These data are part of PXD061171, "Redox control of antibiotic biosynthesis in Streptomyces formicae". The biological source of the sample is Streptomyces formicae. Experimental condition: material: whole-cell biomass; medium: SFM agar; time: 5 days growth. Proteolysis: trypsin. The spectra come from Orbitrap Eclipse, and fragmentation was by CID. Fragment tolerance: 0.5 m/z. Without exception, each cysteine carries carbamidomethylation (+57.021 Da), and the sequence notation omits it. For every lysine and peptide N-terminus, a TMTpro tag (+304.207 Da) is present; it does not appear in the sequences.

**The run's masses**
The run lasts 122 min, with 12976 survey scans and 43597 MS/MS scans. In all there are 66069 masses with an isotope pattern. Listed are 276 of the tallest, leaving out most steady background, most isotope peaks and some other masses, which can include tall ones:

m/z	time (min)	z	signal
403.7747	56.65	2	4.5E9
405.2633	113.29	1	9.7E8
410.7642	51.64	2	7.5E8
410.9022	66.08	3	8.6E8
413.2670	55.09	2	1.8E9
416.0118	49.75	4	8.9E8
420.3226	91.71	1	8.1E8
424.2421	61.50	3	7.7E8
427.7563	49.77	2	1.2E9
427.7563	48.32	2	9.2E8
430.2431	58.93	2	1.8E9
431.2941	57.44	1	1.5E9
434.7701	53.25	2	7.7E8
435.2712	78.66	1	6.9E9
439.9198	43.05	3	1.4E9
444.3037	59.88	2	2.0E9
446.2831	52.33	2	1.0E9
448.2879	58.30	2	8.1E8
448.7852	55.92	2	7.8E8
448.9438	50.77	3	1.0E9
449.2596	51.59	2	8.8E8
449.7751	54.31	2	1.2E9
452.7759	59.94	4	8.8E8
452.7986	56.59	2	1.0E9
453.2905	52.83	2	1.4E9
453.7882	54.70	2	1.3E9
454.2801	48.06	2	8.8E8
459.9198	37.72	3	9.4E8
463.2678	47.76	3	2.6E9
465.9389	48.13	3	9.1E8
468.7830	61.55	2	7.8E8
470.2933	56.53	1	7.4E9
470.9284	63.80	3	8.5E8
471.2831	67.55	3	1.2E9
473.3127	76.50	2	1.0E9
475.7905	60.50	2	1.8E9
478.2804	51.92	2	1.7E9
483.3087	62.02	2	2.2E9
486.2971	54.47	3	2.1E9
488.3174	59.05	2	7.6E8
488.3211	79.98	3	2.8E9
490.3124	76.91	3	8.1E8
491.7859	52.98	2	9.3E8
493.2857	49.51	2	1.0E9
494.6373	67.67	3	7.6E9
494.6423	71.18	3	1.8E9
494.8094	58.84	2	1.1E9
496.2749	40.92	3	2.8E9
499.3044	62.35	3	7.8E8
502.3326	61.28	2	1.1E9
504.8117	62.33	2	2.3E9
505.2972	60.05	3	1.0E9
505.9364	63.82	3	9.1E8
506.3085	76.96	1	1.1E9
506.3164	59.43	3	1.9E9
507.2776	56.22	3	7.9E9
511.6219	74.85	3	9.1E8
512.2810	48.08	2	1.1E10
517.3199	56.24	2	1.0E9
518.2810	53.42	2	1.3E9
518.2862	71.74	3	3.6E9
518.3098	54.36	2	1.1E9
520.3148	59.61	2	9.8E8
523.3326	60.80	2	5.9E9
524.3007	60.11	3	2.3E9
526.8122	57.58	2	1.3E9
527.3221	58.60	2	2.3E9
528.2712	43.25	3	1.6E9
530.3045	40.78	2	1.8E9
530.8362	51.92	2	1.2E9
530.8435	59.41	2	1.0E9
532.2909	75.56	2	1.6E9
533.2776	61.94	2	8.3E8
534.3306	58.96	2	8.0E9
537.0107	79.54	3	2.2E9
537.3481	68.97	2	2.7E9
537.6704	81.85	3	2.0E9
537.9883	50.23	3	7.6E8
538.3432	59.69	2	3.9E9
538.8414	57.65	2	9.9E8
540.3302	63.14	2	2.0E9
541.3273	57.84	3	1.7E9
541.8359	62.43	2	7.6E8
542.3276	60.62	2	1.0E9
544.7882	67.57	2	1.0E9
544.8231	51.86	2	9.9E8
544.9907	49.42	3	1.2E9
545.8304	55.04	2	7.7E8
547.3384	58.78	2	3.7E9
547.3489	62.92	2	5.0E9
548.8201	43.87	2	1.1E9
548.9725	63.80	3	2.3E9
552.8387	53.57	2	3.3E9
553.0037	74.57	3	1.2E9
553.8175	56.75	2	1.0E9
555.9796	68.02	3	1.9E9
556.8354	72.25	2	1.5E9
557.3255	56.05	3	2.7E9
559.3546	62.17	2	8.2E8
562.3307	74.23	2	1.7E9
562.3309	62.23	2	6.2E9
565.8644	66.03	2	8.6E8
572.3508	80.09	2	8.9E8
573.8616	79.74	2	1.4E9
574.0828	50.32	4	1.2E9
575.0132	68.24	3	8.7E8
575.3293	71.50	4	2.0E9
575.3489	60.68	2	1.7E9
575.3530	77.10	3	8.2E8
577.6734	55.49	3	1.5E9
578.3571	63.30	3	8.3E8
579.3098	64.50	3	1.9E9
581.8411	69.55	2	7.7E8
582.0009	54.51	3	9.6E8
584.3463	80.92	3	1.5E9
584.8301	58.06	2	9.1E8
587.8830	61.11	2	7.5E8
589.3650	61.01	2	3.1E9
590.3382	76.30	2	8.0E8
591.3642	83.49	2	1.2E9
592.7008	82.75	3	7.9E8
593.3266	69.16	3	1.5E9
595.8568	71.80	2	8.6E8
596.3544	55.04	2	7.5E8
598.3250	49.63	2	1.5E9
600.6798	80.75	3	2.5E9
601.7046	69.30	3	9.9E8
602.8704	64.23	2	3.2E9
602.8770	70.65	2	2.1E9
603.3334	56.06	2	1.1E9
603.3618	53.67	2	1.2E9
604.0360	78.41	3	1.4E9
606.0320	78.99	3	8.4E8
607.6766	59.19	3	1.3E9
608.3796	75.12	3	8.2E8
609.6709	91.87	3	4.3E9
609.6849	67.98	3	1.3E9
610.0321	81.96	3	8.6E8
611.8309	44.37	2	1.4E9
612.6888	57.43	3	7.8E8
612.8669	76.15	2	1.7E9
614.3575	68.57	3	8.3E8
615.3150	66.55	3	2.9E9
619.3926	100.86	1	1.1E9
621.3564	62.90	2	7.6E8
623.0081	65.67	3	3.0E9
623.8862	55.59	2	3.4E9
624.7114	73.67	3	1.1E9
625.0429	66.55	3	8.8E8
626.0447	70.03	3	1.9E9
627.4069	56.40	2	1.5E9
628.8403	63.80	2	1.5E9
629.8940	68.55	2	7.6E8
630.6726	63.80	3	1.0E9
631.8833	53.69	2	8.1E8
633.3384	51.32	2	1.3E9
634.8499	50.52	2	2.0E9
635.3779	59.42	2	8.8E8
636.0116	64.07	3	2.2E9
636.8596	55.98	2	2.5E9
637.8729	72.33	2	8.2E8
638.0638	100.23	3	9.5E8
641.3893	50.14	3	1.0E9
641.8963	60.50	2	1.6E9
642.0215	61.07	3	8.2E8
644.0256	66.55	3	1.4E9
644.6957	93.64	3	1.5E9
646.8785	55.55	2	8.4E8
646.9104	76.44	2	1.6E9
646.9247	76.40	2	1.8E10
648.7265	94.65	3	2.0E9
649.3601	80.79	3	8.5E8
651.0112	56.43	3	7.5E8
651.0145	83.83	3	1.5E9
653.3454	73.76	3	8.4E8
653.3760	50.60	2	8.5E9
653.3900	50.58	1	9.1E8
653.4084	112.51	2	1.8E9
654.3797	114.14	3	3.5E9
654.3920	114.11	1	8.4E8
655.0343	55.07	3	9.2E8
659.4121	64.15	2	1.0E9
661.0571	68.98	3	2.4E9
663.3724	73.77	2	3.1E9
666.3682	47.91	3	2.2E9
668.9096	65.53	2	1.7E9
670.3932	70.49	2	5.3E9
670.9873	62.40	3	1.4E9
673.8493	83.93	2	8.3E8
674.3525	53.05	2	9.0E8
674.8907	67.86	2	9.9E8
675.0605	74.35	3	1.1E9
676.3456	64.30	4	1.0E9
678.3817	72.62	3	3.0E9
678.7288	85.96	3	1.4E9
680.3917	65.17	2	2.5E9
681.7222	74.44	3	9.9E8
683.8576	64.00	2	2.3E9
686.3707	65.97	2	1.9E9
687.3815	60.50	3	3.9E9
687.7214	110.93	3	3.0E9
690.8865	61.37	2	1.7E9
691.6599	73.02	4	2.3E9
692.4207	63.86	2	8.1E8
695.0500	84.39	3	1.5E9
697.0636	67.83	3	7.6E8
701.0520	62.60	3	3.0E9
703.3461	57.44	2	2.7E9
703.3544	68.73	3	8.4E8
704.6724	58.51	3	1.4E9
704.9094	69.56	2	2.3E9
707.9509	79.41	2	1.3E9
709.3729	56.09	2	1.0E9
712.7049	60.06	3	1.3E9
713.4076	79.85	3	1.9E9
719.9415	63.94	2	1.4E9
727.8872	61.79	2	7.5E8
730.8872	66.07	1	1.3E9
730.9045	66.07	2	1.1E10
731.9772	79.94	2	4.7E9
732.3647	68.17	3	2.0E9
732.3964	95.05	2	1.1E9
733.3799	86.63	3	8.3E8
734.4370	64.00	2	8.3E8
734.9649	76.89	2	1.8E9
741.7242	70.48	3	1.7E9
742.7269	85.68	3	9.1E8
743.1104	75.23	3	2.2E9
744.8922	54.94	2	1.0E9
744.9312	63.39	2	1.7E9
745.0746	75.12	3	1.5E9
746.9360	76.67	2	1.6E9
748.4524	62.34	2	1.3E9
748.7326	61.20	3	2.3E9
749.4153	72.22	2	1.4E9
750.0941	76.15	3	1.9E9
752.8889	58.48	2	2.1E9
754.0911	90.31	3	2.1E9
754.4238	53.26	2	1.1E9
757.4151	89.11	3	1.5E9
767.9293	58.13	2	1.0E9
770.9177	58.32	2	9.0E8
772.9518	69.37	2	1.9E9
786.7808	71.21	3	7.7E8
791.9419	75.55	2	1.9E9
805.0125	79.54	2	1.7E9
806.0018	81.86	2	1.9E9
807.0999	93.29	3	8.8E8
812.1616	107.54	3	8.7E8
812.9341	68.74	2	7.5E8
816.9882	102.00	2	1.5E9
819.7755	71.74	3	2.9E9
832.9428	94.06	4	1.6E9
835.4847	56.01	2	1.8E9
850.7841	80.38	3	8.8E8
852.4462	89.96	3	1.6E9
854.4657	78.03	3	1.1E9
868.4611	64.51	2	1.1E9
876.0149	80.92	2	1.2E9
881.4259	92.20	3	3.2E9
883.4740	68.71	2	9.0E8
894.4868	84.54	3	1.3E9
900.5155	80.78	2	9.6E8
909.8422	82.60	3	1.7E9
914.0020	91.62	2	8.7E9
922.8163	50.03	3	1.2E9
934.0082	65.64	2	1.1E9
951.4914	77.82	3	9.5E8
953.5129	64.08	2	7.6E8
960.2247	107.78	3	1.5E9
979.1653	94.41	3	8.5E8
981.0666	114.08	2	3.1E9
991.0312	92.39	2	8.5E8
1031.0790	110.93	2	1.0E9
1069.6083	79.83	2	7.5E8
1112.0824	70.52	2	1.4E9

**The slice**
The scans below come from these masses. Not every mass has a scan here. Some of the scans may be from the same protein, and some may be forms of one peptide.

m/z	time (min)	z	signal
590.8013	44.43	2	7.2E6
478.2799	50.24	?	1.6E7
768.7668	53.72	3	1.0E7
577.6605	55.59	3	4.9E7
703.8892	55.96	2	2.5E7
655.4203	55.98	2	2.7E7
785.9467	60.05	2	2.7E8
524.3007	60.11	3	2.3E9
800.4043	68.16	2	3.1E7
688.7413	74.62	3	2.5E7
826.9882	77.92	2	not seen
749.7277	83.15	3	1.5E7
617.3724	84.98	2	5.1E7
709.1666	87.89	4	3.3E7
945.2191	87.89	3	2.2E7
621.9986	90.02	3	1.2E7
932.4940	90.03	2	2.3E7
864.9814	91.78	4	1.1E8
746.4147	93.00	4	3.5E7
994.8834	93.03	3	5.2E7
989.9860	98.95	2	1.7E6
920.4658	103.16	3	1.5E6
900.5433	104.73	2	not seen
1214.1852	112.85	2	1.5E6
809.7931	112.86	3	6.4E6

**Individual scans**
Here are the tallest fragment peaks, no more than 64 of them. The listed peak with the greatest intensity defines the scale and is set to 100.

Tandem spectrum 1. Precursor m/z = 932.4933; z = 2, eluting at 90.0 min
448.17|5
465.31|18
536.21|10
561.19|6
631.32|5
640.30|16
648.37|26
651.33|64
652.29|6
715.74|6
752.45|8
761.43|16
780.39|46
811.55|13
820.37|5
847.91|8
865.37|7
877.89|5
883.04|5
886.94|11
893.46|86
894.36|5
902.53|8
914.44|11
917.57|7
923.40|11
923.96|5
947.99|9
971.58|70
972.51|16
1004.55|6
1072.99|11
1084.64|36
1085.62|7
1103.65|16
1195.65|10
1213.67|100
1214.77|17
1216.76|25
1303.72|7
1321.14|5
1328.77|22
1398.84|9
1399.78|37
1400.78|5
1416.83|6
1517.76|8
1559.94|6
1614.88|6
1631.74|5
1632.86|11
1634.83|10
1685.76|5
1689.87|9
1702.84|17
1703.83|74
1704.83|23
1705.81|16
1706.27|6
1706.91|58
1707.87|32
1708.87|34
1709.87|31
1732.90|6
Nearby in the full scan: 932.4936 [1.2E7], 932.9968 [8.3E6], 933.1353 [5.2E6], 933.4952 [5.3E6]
Ions assigned: 1213.67 = y11; 893.46 = b5; 971.58 = y9; 651.33 = b3; 780.39 = b4; 1399.78 = y13; 1084.64 = y10; 648.37 = y6; 1216.76 = b8; 1328.77 = y12; 465.31 = b1; 1214.77 = y11 isotope; 1103.65 = b7; 761.43 = y7; 1632.86 = b12; 923.40 = precursor-H2O++; 1195.65 = y11-H2O; 536.21 = b2; 1689.87 = b13; 1398.84 = b10-H2O; 752.45 = a4; 1303.72 = b9; 865.37 = a5; 652.29 = b3 isotope; 1614.88 = b12-H2O; 561.19 = y5; 1416.83 = b10; 448.17 = y4; 894.36 = b5 isotope; 631.32 = y6-NH3; 1400.78 = y13 isotope
What it could be:
- CADELPLLSLSEGR (99%)
Source protein: Oligopeptide transport system permease protein OppB (KY5_5220c, A0A291QFA4)

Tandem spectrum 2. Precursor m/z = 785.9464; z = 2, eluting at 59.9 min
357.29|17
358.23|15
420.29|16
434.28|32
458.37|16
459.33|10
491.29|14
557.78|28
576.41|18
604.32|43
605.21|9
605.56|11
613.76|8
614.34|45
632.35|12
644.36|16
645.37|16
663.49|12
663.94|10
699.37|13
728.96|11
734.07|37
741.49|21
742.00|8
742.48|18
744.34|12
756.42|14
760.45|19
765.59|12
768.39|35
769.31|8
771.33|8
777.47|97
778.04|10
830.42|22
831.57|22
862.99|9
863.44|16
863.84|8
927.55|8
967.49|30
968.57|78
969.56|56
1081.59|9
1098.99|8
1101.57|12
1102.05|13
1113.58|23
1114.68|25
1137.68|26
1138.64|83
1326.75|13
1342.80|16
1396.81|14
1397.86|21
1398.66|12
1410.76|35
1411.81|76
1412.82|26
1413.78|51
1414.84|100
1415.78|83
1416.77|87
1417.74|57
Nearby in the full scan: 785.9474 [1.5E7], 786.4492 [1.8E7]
Ions assigned: 604.32 = b3; 434.28 = b1; 967.49 = y9; 1137.68 = y11; 1113.58 = b8; 830.42 = y8; 741.49 = b4; 576.41 = a3; 458.37 = y4; 644.36 = y6; 1396.81 = b11; 491.29 = b2; 663.49 = b10++; 605.21 = b3 isotope; 927.55 = b6
What it could be:
- EGIHSVGELVAR (99%)
Source protein: DNA-directed RNA polymerase subunit alpha (rpoA, A0A291QDG2)

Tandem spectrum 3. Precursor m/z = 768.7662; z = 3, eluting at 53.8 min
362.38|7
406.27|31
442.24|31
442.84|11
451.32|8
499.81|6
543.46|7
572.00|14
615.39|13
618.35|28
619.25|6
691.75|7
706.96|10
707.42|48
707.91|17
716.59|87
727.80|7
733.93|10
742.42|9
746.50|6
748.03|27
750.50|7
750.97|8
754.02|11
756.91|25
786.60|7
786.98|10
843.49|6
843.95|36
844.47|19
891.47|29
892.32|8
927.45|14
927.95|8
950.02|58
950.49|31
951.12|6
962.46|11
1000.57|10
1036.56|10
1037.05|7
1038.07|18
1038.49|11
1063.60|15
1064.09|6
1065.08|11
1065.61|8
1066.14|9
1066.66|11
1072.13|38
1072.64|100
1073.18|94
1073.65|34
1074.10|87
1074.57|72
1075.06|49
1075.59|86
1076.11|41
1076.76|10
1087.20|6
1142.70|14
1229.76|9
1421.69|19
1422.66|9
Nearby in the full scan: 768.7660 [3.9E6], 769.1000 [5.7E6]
Ions assigned: 1075.59 = b8; 950.02 = y13++; 707.42 = y8++; 843.95 = y11++; 406.27 = b1; 891.47 = b6; 618.35 = b3; 1421.69 = b12; 572.00 = y5++; 1142.70 = y5; 927.45 = b13++; 615.39 = y6++; 962.46 = b7; 1229.76 = y6; 1422.66 = b12 isotope; 451.32 = y1; 892.32 = b6 isotope; 543.46 = y4++; 619.25 = b3 isotope; 499.81 = y3++
What it could be:
- TPDSADALSGSDKK (99%)
Source protein: Cell envelope-associated transcriptional attenuator LytR-CpsA-Psr (KY5_3209, A0A291Q9Q4)

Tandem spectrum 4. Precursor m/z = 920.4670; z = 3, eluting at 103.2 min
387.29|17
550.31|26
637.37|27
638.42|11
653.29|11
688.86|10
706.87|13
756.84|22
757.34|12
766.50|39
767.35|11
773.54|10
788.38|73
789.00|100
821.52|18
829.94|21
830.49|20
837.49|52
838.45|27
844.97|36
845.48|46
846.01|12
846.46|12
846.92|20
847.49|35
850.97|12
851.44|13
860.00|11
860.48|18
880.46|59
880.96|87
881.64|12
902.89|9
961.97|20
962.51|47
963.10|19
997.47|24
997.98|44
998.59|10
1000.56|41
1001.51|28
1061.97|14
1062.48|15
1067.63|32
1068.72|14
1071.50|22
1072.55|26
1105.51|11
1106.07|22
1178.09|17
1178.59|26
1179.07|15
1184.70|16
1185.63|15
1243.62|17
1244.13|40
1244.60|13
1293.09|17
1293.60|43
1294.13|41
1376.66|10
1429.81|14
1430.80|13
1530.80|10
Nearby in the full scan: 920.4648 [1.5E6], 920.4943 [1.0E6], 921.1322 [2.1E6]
Ions assigned: 788.38 = b14++; 880.46 = b16++; 837.49 = y7; 997.98 = b18++; 1293.60 = b23++; 1000.56 = y8; 766.50 = y6; 844.97 = b15++; 1001.51 = y8 isotope; 838.45 = y7 isotope; 637.37 = y5; 550.31 = y4; 1071.50 = y9; 961.97 = b17++; 1243.62 = b22++; 387.29 = y3; 1184.70 = y10; 1185.63 = y10 isotope; 1061.97 = b19++; 767.35 = y6 isotope; 638.42 = y5 isotope; 1105.51 = b20++; 688.86 = b12++; 1376.66 = b12
What it could be:
- VDAGQASADDAAQALAYAESYLVR (90%)
Source protein: DUF262 domain-containing protein (KY5_6031, A0A291QH59)

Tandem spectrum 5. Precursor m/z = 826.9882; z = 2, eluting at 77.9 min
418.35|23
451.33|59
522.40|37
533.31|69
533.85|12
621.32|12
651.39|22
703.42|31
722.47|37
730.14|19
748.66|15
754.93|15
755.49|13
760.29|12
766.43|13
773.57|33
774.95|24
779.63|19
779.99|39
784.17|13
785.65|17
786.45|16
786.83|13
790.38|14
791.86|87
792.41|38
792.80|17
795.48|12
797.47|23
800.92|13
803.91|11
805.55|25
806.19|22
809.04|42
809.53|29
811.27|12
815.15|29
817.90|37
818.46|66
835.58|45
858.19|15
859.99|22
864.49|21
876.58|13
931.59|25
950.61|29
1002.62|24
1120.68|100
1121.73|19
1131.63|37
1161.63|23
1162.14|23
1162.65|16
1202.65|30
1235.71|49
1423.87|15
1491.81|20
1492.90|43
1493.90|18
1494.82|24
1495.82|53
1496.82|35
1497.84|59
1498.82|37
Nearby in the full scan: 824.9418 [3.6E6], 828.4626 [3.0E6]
Ions assigned: 1120.68 = y8; 533.31 = b2; 451.33 = y1; 1235.71 = y9; 835.58 = y5; 722.47 = y4; 817.90 = precursor-H2O++; 522.40 = y2; 1131.63 = b8; 703.42 = b4; 1202.65 = b9; 950.61 = y6; 931.59 = b6; 1002.62 = b7; 418.35 = b1; 651.39 = y3; 1121.73 = y8 isotope
What it could be:
- IDGIDLAEAK (99%)
Source protein: DUF262 domain-containing protein (KY5_6031, A0A291QH59)

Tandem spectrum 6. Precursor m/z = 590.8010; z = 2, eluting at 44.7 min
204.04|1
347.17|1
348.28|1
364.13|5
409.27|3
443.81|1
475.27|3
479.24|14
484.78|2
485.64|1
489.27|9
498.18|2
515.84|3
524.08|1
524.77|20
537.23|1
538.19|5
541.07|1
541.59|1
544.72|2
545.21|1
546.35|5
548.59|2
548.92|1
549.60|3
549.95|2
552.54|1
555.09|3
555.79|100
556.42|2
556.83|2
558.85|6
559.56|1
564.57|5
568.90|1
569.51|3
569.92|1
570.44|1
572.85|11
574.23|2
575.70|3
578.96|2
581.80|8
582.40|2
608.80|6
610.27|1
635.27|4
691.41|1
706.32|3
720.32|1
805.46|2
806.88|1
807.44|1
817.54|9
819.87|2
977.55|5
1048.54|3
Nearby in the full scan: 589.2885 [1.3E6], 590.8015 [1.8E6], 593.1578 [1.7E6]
Ions assigned: 817.54 = b6; 581.80 = precursor-H2O++; 977.55 = b7; 364.13 = y3; 546.35 = b3; 635.27 = y6; 475.27 = b2; 706.32 = y7; 1048.54 = b8
What it could be:
- AVADGVCAN (90%)
Source protein: Flagellar hook-length control protein FliK (KY5_7610, A0A291QM47)

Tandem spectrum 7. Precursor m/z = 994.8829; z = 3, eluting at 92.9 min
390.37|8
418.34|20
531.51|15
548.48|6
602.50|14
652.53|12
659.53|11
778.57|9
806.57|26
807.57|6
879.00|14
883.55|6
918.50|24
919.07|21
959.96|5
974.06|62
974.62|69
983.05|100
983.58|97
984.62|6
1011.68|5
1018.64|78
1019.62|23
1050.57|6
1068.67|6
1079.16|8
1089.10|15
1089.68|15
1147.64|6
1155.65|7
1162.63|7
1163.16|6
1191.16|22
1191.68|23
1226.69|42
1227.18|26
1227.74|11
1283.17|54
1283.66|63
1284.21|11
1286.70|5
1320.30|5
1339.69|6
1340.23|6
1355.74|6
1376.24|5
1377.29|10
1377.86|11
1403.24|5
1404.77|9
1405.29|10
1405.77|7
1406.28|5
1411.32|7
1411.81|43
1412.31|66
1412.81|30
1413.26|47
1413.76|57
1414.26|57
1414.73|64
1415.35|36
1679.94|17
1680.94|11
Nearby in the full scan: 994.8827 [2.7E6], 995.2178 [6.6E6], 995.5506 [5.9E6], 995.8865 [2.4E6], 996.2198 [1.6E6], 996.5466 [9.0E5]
Ions assigned: 983.05 = y21++; 1018.64 = b7; 1283.66 = y27++; 974.06 = y21-H2O++; 1226.69 = y14 or y26++; 806.57 = b5; 918.50 = y20++; 1019.62 = b7 isotope; 1191.16 = y25++; 418.34 = b1; 1679.94 = y19; 531.51 = b2; 1089.10 = y23++; 602.50 = b3; 879.00 = b14++; 652.53 = b9++; 659.53 = b4; 1680.94 = y19 isotope; 1404.77 = b27++; 778.57 = a5; 390.37 = a1; 1079.16 = b20++; 1155.65 = y13; 1162.63 = y24++; 807.57 = b5 isotope; 883.55 = y9; 1147.64 = b8; 1355.74 = y15; 1068.67 = y12; 1286.70 = b9-NH3; 1011.68 = y11
What it could be:
- ILAGFPDERPGAVEASGGAGPASLIGLR (99%)
Source protein: NADH-quinone oxidoreductase subunit E (KY5_4711, A0A291QDF1)

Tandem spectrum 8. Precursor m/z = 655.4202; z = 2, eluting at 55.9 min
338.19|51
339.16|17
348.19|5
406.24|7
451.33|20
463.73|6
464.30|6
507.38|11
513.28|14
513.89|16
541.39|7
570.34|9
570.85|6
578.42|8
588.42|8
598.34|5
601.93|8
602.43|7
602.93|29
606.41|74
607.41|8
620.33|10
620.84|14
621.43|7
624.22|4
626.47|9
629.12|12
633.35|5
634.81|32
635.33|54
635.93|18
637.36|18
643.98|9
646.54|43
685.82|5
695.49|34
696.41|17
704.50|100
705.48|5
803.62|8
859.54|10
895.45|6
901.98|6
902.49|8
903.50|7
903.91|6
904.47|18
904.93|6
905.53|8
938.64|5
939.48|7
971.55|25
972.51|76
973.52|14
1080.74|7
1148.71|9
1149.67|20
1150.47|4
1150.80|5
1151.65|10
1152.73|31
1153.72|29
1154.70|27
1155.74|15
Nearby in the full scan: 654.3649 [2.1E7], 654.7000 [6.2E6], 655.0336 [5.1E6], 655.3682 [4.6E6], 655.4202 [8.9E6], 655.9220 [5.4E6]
Ions assigned: 704.50 = y4; 606.41 = b3; 646.54 = precursor-H2O++; 451.33 = y1; 904.47 = y6; 507.38 = b2; 859.54 = b6; 588.42 = b3-H2O; 803.62 = y5; 578.42 = a3; 406.24 = b1; 705.48 = y4 isotope
What it could be:
- TTVPGVK (95%)
Source protein: DNA-directed RNA polymerase subunit alpha (rpoA, A0A291QDG2)

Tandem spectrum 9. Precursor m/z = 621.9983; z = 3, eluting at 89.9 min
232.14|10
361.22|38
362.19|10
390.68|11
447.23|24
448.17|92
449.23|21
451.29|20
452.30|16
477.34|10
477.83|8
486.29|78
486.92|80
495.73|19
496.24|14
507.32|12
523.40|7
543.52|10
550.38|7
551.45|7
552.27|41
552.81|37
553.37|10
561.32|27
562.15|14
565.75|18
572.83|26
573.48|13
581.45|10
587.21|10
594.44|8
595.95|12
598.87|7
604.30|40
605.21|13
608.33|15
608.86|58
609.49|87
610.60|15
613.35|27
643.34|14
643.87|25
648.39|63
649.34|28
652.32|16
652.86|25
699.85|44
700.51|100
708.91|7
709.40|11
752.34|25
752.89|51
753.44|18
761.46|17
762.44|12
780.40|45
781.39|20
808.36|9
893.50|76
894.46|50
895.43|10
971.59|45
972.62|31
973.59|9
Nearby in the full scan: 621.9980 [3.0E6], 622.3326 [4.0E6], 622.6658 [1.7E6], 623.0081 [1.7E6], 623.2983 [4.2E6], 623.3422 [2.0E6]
The same neutral mass as scan 1, at another charge and at about the same time. The peaks in common include that scan's b4, b5, y4, y5, y6, y7 and y9.
Ions assigned: 700.51 = y13++; 448.17 = y4; 486.29 = y9++; 893.50 = b5; 648.39 = y6; 608.86 = b8++; 752.89 = b11++; 894.46 = b5 isotope; 780.40 = b4; 971.59 = y9; 552.27 = b7++; 361.22 = y3; 972.62 = y9 isotope; 649.34 = y6 isotope; 561.32 = y5; 449.23 = y4 isotope; 781.39 = b4 isotope; 761.46 = y7; 652.32 = b9++; 643.34 = b9-H2O++; 232.14 = y2; 362.19 = y3 isotope; 708.91 = b10++
What it could be:
- CADELPLLSLSEGR (99%)
Source protein: Oligopeptide transport system permease protein OppB (KY5_5220c, A0A291QFA4)

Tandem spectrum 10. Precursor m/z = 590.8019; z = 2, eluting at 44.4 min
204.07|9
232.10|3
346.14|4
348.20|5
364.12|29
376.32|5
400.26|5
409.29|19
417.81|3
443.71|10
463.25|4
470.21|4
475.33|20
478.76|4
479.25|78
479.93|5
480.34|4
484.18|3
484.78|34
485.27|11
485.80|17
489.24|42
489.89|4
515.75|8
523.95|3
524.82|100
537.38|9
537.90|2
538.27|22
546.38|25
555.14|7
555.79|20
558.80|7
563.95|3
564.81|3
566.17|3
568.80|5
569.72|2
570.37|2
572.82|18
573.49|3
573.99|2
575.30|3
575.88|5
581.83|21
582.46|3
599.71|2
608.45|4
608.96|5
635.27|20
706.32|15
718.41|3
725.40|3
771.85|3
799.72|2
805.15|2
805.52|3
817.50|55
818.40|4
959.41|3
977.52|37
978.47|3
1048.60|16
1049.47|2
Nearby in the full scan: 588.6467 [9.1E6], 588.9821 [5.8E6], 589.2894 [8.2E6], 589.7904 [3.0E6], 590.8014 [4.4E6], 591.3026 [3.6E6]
Same precursor as scan 6 and at about the same time. Recurring here: scan 6's b2, b3, b6, b7, b8, y3, y6 and y7.
Ions assigned: 817.50 = b6; 977.52 = b7; 364.12 = y3; 546.38 = b3; 581.83 = precursor-H2O++; 635.27 = y6; 475.33 = b2; 1048.60 = b8; 706.32 = y7; 204.07 = y2; 348.20 = a1; 376.32 = b1; 463.25 = y4; 818.40 = b6 isotope; 346.14 = y3-H2O; 978.47 = b7 isotope; 718.41 = b5; 805.52 = y8; 1049.47 = b8 isotope
What it could be:
- AVADGVCAN (99%)
Source protein: Flagellar hook-length control protein FliK (KY5_7610, A0A291QM47)

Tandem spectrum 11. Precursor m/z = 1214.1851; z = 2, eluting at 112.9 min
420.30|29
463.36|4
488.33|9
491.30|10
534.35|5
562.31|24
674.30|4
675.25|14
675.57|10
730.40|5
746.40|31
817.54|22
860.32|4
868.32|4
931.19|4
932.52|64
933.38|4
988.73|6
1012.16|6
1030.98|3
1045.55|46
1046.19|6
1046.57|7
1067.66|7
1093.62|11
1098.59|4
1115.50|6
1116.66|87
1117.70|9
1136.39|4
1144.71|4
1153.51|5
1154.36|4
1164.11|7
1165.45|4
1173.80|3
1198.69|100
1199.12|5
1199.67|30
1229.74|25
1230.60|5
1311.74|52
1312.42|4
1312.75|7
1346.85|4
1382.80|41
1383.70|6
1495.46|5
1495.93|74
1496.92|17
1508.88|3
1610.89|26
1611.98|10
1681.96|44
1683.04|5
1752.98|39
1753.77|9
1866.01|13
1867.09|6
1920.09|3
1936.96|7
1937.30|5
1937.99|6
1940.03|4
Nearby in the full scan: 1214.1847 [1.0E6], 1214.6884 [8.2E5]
Ions assigned: 1198.69 = y10; 1116.66 = b9; 1495.93 = y13; 932.52 = b7; 1311.74 = y11; 1045.55 = b8; 1681.96 = y15; 1382.80 = y12; 1752.98 = y16; 746.40 = b5; 420.30 = b1; 1610.89 = y14; 1229.74 = b10; 562.31 = b3; 817.54 = b6; 1496.92 = y13 isotope; 675.25 = b4; 1866.01 = y17; 491.30 = b2; 1611.98 = y14 isotope; 1117.70 = b9 isotope; 488.33 = y4; 1383.70 = y12 isotope; 988.73 = y8; 1867.09 = y17 isotope; 1230.60 = b10 isotope; 730.40 = y6; 1683.04 = y15 isotope; 534.35 = a3; 463.36 = a2; 1940.03 = b16; 933.38 = b7 isotope; 1098.59 = b9-H2O; 1920.09 = y18-NH3
What it could be:
- DAALAADLALPIEELELTVR (99%)
Source protein: DNA-directed RNA polymerase subunit alpha (rpoA, A0A291QDG2)

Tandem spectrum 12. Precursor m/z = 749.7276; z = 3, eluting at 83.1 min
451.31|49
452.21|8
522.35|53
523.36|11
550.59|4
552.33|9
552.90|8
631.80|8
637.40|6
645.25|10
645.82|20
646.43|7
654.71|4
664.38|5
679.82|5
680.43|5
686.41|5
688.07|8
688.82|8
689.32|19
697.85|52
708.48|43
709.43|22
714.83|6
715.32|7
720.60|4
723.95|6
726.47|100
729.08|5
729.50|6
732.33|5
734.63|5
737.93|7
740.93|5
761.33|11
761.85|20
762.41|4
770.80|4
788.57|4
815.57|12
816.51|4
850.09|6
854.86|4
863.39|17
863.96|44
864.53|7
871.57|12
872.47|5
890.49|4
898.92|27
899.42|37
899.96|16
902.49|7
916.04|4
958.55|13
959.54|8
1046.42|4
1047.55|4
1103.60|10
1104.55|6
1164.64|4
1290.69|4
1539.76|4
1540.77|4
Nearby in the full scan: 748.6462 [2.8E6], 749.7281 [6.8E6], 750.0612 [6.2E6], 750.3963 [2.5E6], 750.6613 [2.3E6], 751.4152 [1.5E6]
Ions assigned: 522.35 = y2; 451.31 = y1; 708.48 = y3; 899.42 = b14++; 709.43 = y3 isotope; 645.82 = b10++; 689.32 = b11++; 863.39 = b13++; 958.55 = y5; 815.57 = b5; 871.57 = y4; 523.36 = y2 isotope; 761.33 = b12-H2O++; 1103.60 = b9; 552.33 = b9++; 452.21 = y1 isotope; 959.54 = y5 isotope; 902.49 = b6; 1104.55 = b9 isotope; 679.82 = b11-H2O++; 872.47 = y4 isotope; 664.38 = y9-H2O++; 686.41 = b4; 816.51 = b5 isotope; 1540.77 = b12 isotope; 1539.76 = b12
What it could be:
- GPNLESSGGWSYWAK (99%)
Source protein: Flagellar hook-length control protein FliK (KY5_7610, A0A291QM47)

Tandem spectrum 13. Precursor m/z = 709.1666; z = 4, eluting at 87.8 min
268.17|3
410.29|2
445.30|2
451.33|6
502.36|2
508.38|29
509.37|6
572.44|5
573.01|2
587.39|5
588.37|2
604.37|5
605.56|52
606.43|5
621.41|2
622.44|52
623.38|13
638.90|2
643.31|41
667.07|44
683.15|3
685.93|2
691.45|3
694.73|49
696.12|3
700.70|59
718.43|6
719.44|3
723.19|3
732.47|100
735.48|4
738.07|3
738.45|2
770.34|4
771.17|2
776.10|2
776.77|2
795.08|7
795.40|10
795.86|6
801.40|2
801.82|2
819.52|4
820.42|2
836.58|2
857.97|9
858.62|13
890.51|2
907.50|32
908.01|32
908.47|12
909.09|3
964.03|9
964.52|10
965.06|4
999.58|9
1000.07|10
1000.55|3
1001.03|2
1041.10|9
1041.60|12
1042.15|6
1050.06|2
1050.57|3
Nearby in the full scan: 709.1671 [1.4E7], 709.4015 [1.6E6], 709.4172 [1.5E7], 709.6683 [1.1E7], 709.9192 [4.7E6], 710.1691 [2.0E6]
Ions assigned: 622.44 = y3; 908.01 = b15++; 508.38 = y2; 623.38 = y3 isotope; 964.52 = b16++; 857.97 = b14++; 999.58 = b17++; 451.33 = y1; 509.37 = y2 isotope; 604.37 = y3-H2O; 819.52 = y5-NH3; 735.48 = y4; 723.19 = y11++; 836.58 = y5; 820.42 = y5-NH3 isotope
What it could be:
- IAPPAGVEVHNPDLVLATLNGK (90%)
Source protein: DNA-directed RNA polymerase subunit alpha (rpoA, A0A291QDG2)

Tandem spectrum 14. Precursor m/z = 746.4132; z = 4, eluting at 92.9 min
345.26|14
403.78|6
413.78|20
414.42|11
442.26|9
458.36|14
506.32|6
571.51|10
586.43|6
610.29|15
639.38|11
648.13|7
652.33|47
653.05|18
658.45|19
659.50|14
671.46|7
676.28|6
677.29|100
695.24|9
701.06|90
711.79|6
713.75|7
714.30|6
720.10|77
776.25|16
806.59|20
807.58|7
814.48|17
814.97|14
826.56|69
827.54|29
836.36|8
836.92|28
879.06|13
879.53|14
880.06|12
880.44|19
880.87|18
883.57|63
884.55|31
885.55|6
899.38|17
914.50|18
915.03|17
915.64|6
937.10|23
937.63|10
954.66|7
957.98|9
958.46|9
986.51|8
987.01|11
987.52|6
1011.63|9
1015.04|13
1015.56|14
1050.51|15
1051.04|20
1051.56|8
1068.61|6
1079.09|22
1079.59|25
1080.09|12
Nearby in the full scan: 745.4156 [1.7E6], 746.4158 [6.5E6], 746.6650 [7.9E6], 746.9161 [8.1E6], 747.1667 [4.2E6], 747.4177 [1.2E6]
Same neutral mass as scan 7, at another charge and at about the same time. Shared peaks include that scan's b5, b9++, b14++, b20++, y9, y11 and y12.
Ions assigned: 701.06 = b10++; 826.56 = y8; 883.57 = y9; 652.33 = b9++; 884.55 = y9 isotope; 827.54 = y8 isotope; 1079.09 = b20++; 806.59 = b5; 1051.04 = b19++; 413.78 = y8++; 658.45 = y6; 914.50 = b15++; 814.48 = b13++; 345.26 = y3; 458.36 = y4; 1015.04 = b18++; 879.06 = b14++; 987.01 = b17++; 937.63 = y10-NH3; 571.51 = y5; 442.26 = y9++; 958.46 = b16++; 1011.63 = y11; 954.66 = y10; 807.58 = b5 isotope; 1068.61 = y12; 506.32 = y11++
What it could be:
- ILAGFPDERPGAVEASGGAGPASLIGLR (99%)
Source protein: NADH-quinone oxidoreductase subunit E (KY5_4711, A0A291QDF1)

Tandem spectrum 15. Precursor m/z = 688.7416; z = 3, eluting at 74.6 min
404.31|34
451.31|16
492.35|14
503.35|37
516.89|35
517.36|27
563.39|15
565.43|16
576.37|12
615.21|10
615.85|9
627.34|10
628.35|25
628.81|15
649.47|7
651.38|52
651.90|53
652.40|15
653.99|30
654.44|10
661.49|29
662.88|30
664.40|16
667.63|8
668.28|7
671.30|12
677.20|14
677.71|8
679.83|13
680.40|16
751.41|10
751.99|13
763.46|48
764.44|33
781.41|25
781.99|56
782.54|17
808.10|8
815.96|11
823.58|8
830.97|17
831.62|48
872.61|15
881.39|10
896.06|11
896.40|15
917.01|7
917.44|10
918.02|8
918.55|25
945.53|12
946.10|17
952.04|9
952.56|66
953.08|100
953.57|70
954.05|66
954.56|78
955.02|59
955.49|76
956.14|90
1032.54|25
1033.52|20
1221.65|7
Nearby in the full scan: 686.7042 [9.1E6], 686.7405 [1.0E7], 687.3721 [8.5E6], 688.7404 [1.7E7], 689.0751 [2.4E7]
Ions assigned: 651.90 = b7++; 763.46 = y6; 503.35 = b2; 516.89 = y9++ or b4++; 404.31 = b1; 781.41 = y11++; 1032.54 = y9; 1033.52 = y9 isotope; 830.97 = y12++; 565.43 = b5++; 563.39 = y4; 945.53 = b12++; 815.96 = b10++; 751.41 = b9++; 917.44 = y8-H2O
What it could be:
- VVPKPGDAEQLFR (99%)
Source protein: Cell envelope-associated transcriptional attenuator LytR-CpsA-Psr (KY5_3209, A0A291Q9Q4)

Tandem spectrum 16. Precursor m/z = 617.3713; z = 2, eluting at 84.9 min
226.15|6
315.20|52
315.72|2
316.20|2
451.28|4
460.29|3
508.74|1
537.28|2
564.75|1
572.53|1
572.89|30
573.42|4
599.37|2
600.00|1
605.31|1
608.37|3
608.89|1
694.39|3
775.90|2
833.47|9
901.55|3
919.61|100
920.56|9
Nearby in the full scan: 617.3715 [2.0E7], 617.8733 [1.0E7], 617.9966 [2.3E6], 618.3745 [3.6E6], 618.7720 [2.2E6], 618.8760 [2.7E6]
Ions assigned: 919.61 = b6; 315.20 = y4; 920.56 = b6 isotope; 608.37 = precursor-H2O++; 901.55 = b6-H2O
What it could be:
- TLLSSIPGAA (60%)
Source protein: DNA-directed RNA polymerase subunit alpha (rpoA, A0A291QDG2), if the peptide is right

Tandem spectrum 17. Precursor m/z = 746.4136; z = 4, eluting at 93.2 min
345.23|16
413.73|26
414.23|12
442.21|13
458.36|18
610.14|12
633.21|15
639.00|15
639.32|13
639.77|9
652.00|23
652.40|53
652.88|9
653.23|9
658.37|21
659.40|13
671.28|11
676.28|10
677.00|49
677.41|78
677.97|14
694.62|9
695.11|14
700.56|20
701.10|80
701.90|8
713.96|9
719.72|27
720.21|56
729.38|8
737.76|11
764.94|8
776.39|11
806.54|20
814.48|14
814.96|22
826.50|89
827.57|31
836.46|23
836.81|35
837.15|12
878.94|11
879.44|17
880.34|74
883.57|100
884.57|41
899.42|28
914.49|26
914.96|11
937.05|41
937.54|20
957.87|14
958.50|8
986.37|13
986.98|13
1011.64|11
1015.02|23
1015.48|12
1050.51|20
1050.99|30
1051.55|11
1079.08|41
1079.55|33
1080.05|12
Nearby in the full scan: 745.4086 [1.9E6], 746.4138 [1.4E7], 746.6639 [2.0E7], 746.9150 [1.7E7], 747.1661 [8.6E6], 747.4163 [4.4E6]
The same neutral mass as scan 7, in a different charge state and at about the same time. Recurring here: scan 7's b5, b9++, b14++, b20++, y9 and y11.
Ions assigned: 883.57 = y9; 826.50 = y8; 701.10 = b10++; 652.40 = b9++; 884.57 = y9 isotope; 1079.08 = b20++; 827.57 = y8 isotope; 1050.99 = b19++; 914.49 = b15++; 1015.02 = b18++; 658.37 = y6; 937.54 = y10-NH3; 806.54 = b5; 458.36 = y4; 345.23 = y3; 814.48 = b13++; 1011.64 = y11; 878.94 = b14++; 764.94 = b12++
What it could be:
- ILAGFPDERPGAVEASGGAGPASLIGLR (99%)
Source protein: NADH-quinone oxidoreductase subunit E (KY5_4711, A0A291QDF1)

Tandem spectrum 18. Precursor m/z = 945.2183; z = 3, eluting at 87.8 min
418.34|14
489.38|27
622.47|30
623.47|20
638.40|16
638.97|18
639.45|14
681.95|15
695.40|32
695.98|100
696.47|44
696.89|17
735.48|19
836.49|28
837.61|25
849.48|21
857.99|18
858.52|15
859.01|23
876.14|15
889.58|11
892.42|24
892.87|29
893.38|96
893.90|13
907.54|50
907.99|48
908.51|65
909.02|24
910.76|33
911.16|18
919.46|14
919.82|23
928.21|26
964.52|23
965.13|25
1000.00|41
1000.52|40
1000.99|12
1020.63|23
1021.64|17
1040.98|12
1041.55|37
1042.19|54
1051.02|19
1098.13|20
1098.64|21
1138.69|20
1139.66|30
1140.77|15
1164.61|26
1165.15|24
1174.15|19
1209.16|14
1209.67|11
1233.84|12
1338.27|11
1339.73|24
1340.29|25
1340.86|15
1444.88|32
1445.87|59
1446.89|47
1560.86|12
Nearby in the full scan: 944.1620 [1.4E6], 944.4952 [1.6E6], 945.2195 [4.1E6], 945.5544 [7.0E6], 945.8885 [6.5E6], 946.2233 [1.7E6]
Same neutral mass as scan 13, in a different charge state and at about the same time. The peaks in common include that scan's b14++, b15++, b16++, b17++, y3, y4 and y5.
Ions assigned: 907.99 = b15++; 1000.00 = b17++; 910.76 = b7; 1444.88 = y11; 695.40 = b11++; 622.47 = y3; 836.49 = y5; 489.38 = b2; 1020.63 = y7; 964.52 = b16++; 1138.69 = b9; 735.48 = y4; 857.99 = b14++; 638.40 = b10++; 418.34 = b1; 1209.16 = y21++; 1040.98 = y17++
What it could be:
- IAPPAGVEVHNPDLVLATLNGK (99%)
Source protein: DNA-directed RNA polymerase subunit alpha (rpoA, A0A291QDG2)

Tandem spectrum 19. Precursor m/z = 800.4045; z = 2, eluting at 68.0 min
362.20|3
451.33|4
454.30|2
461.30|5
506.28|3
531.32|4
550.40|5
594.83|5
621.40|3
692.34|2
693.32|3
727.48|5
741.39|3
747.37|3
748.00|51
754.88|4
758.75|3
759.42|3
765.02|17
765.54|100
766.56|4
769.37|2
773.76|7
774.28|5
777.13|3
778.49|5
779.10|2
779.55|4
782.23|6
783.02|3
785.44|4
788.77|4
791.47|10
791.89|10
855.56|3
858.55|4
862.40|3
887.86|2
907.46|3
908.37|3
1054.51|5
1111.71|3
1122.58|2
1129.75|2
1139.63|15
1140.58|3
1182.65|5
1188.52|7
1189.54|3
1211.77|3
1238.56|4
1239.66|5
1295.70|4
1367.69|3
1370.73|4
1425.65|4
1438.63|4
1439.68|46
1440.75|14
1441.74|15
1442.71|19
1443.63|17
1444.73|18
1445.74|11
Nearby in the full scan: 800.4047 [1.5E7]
Ions assigned: 1139.63 = y10; 791.47 = precursor-H2O++; 1239.66 = b10; 461.30 = b2; 1054.51 = b7; 1182.65 = b9; 778.49 = a5; 1238.56 = y11; 1425.65 = b11; 1111.71 = b8; 1140.58 = y10 isotope; 908.37 = y8; 907.46 = b6; 693.32 = y6; 362.20 = b1; 621.40 = b3; 692.34 = b4; 1122.58 = y10-NH3
What it could be:
- GVCANTFGAGWR (90%)
Source protein: Flagellar hook-length control protein FliK (KY5_7610, A0A291QM47)

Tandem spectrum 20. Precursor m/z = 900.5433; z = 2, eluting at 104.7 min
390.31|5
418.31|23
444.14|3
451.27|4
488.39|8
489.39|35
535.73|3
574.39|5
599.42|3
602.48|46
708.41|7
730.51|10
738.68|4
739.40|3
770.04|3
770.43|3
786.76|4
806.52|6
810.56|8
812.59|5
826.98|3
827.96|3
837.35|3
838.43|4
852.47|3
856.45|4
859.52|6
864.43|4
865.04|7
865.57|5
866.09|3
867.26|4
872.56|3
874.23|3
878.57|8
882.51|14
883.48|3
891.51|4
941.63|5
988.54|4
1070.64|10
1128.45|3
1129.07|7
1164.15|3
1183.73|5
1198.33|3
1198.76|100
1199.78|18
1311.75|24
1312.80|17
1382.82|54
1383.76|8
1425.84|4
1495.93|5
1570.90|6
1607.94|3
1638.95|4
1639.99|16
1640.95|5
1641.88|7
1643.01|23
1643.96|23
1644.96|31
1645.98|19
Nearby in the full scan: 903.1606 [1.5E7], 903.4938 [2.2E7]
Against scan 11, this peptide measures about 627.28 Da lighter. Recurring here: that scan's y4, y6, y8, y10, y11 and y12. Shifted by that mass: scan 11's b8 to 418.31 (b1 here), b9 to 489.39 (b2 here), b10 to 602.48 (b3 here), b16 to 1312.80 (b9 here).
Ions assigned: 1198.76 = y10; 1382.82 = y12; 602.48 = b3; 489.39 = b2; 1311.75 = y11; 418.31 = b1; 1199.78 = y10 isotope; 1312.80 = b9; 730.51 = y6; 1070.64 = b7; 1383.76 = y12 isotope; 488.39 = y4; 859.52 = y7; 390.31 = a1; 812.59 = b5; 1183.73 = b8; 574.39 = a3; 941.63 = b6; 1425.84 = b10; 988.54 = y8; 1607.94 = b12-H2O; 599.42 = y5-H2O
What it could be:
- LALPIEELELTVR (99%)
Source protein: DNA-directed RNA polymerase subunit alpha (rpoA, A0A291QDG2)

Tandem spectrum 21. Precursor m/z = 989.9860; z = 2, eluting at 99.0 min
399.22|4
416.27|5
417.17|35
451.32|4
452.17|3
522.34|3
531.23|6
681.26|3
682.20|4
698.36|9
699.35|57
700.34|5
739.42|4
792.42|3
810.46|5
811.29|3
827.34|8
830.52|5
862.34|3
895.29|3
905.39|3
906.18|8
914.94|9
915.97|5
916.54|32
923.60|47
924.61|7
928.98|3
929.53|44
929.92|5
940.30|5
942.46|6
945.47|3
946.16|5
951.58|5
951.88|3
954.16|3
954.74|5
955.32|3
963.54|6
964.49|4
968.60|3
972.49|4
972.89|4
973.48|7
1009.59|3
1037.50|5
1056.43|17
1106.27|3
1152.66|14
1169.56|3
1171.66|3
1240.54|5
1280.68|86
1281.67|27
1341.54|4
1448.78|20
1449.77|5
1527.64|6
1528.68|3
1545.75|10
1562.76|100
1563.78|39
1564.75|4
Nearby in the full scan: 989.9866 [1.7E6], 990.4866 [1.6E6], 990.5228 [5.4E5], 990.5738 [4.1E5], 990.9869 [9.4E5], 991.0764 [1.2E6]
Ions assigned: 1562.76 = b11; 1280.68 = b8; 699.35 = y6; 923.60 = b5; 1563.78 = b11 isotope; 417.17 = y3; 1281.67 = b8 isotope; 1448.78 = b10; 1056.43 = y9; 1152.66 = b7; 1545.75 = b11-NH3; 827.34 = y7; 924.61 = b5 isotope; 942.46 = y8; 1527.64 = y13; 531.23 = y4; 810.46 = b4; 1037.50 = b6; 700.34 = y6 isotope; 1449.77 = b10 isotope; 1240.54 = y11; 399.22 = y3-H2O; 739.42 = b3; 1341.54 = y12; 1169.56 = y10; 681.26 = y6-H2O; 792.42 = b4-H2O; 1009.59 = a6; 811.29 = b4 isotope; 1528.68 = y13 isotope
What it could be:
- FWTAINDQPANPWN[Deamidated] (80%)
- FWTAINDQPAN[Deamidated]PWN (15%)
Positional isomers that this scan does not fully resolve.
Source protein: Flagellar hook-length control protein FliK (KY5_7610, A0A291QM47)

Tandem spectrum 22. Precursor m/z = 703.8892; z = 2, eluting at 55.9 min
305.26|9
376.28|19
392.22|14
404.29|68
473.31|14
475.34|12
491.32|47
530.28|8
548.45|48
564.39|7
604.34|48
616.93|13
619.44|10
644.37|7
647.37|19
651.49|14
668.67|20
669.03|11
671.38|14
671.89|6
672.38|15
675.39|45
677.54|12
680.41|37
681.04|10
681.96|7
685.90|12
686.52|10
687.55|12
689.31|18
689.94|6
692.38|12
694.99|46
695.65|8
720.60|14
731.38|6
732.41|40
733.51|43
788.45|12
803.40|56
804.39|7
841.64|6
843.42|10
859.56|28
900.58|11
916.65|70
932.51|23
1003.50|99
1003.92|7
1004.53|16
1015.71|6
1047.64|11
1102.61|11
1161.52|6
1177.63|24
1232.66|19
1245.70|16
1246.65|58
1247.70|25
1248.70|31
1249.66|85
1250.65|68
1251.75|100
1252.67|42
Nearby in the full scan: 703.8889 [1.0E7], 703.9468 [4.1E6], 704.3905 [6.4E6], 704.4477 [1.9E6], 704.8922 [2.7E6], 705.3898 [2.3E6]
Ions assigned: 1003.50 = y10; 404.29 = b1; 803.40 = y8; 604.34 = b3; 694.99 = precursor-H2O++; 675.39 = b4; 732.41 = y7; 932.51 = y9; 647.37 = a4; 376.28 = a1; 1232.66 = b10; 475.34 = b2; 1047.64 = b8; 900.58 = b7; 843.42 = b6; 564.39 = y5; 804.39 = y8 isotope; 1161.52 = b9
What it could be:
- VAEAPAGFNAR (99%)
Source protein: tRNA pseudouridine synthase A (truA, A0A291QDZ6)

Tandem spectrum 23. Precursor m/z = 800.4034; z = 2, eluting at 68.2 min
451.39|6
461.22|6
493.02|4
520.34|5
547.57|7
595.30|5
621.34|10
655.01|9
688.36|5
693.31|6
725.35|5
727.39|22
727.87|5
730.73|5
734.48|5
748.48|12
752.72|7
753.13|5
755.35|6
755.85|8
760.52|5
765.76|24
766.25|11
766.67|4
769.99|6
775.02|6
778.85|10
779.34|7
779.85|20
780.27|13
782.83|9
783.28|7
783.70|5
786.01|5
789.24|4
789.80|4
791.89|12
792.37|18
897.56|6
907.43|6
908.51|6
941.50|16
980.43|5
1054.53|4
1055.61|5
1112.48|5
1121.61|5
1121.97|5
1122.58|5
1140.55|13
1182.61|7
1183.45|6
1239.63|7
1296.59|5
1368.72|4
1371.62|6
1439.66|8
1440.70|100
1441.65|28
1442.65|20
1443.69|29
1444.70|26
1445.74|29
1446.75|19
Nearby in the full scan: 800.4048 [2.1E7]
Same precursor as scan 19 and at about the same time. Shared peaks include scan 19's b2, b3, b6, b7, b9, b10, y6 and y8.
Ions assigned: 792.37 = precursor-NH3++; 621.34 = b3; 1239.63 = b10; 1182.61 = b9; 461.22 = b2; 908.51 = y8; 1183.45 = b9 isotope; 907.43 = b6; 693.31 = y6; 1122.58 = y10-NH3; 1121.61 = y10-H2O; 789.24 = b5-NH3; 1054.53 = b7
What it could be:
- GVCANTFGAGWR (80%)
Source protein: Flagellar hook-length control protein FliK (KY5_7610, A0A291QM47), if the peptide is right

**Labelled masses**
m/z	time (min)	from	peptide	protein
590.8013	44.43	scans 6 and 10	AVADGVCAN	Flagellar hook-length control protein FliK (A0A291QM47)
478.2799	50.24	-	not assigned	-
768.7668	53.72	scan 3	TPDSADALSGSDKK	Cell envelope-associated transcriptional attenuator LytR-CpsA-Psr (A0A291Q9Q4)
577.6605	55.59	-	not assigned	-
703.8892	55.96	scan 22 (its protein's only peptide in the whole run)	VAEAPAGFNAR	truA (rests on one peptide)
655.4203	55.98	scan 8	TTVPGVK	rpoA
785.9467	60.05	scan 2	EGIHSVGELVAR	rpoA
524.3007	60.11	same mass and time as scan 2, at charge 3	EGIHSVGELVAR	rpoA
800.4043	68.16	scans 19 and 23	GVCANTFGAGWR	Flagellar hook-length control protein FliK (A0A291QM47)
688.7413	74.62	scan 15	VVPKPGDAEQLFR	Cell envelope-associated transcriptional attenuator LytR-CpsA-Psr (A0A291Q9Q4)
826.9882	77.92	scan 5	IDGIDLAEAK	DUF262 domain-containing protein (A0A291QH59)
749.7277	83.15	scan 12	GPNLESSGGWSYWAK	Flagellar hook-length control protein FliK (A0A291QM47)
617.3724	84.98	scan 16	TLLSSIPGAA (uncertain)	rpoA, if the peptide is right
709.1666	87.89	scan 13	IAPPAGVEVHNPDLVLATLNGK	rpoA
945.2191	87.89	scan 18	IAPPAGVEVHNPDLVLATLNGK	rpoA
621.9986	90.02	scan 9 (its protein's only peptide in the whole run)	CADELPLLSLSEGR	Oligopeptide transport system permease protein OppB (A0A291QFA4) (rests on one peptide)
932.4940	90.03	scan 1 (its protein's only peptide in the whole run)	CADELPLLSLSEGR	Oligopeptide transport system permease protein OppB (A0A291QFA4) (rests on one peptide)
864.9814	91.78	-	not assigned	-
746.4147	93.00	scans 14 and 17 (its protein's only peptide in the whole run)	ILAGFPDERPGAVEASGGAGPASLIGLR	NADH-quinone oxidoreductase subunit E (A0A291QDF1) (rests on one peptide)
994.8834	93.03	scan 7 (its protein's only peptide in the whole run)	ILAGFPDERPGAVEASGGAGPASLIGLR	NADH-quinone oxidoreductase subunit E (A0A291QDF1) (rests on one peptide)
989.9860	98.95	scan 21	FWTAINDQPANPWN[Deamidated] (site uncertain)	Flagellar hook-length control protein FliK (A0A291QM47)
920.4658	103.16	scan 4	VDAGQASADDAAQALAYAESYLVR	DUF262 domain-containing protein (A0A291QH59)
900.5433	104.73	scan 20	LALPIEELELTVR	rpoA
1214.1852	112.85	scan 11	DAALAADLALPIEELELTVR	rpoA
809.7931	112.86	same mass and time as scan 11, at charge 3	DAALAADLALPIEELELTVR	rpoA

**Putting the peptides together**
- Scans 2, 8, 11, 13, 18 and 20: 5 peptides of DNA-directed RNA polymerase subunit alpha (rpoA, A0A291QDG2). These scans cover residues 64-70, 110-131, 240-259 and 267-278 of its 340 residues. Scan 16 may belong here too.
- Scans 3 and 15: 2 peptides of Cell envelope-associated transcriptional attenuator LytR-CpsA-Psr (KY5_3209, A0A291Q9Q4). These scans cover residues 381-393 and 534-547 of its 558 residues.
- Scans 4 and 5: 2 peptides of DUF262 domain-containing protein (KY5_6031, A0A291QH59). These scans cover residues 348-371 and 805-814 of its 866 residues.
- Scans 6, 10, 12, 19 and 21: 4 peptides of Flagellar hook-length control protein FliK (KY5_7610, A0A291QM47). These scans cover residues 117-132, 142-156 and 165-178 of its 178 residues. Scan 23 may belong here too.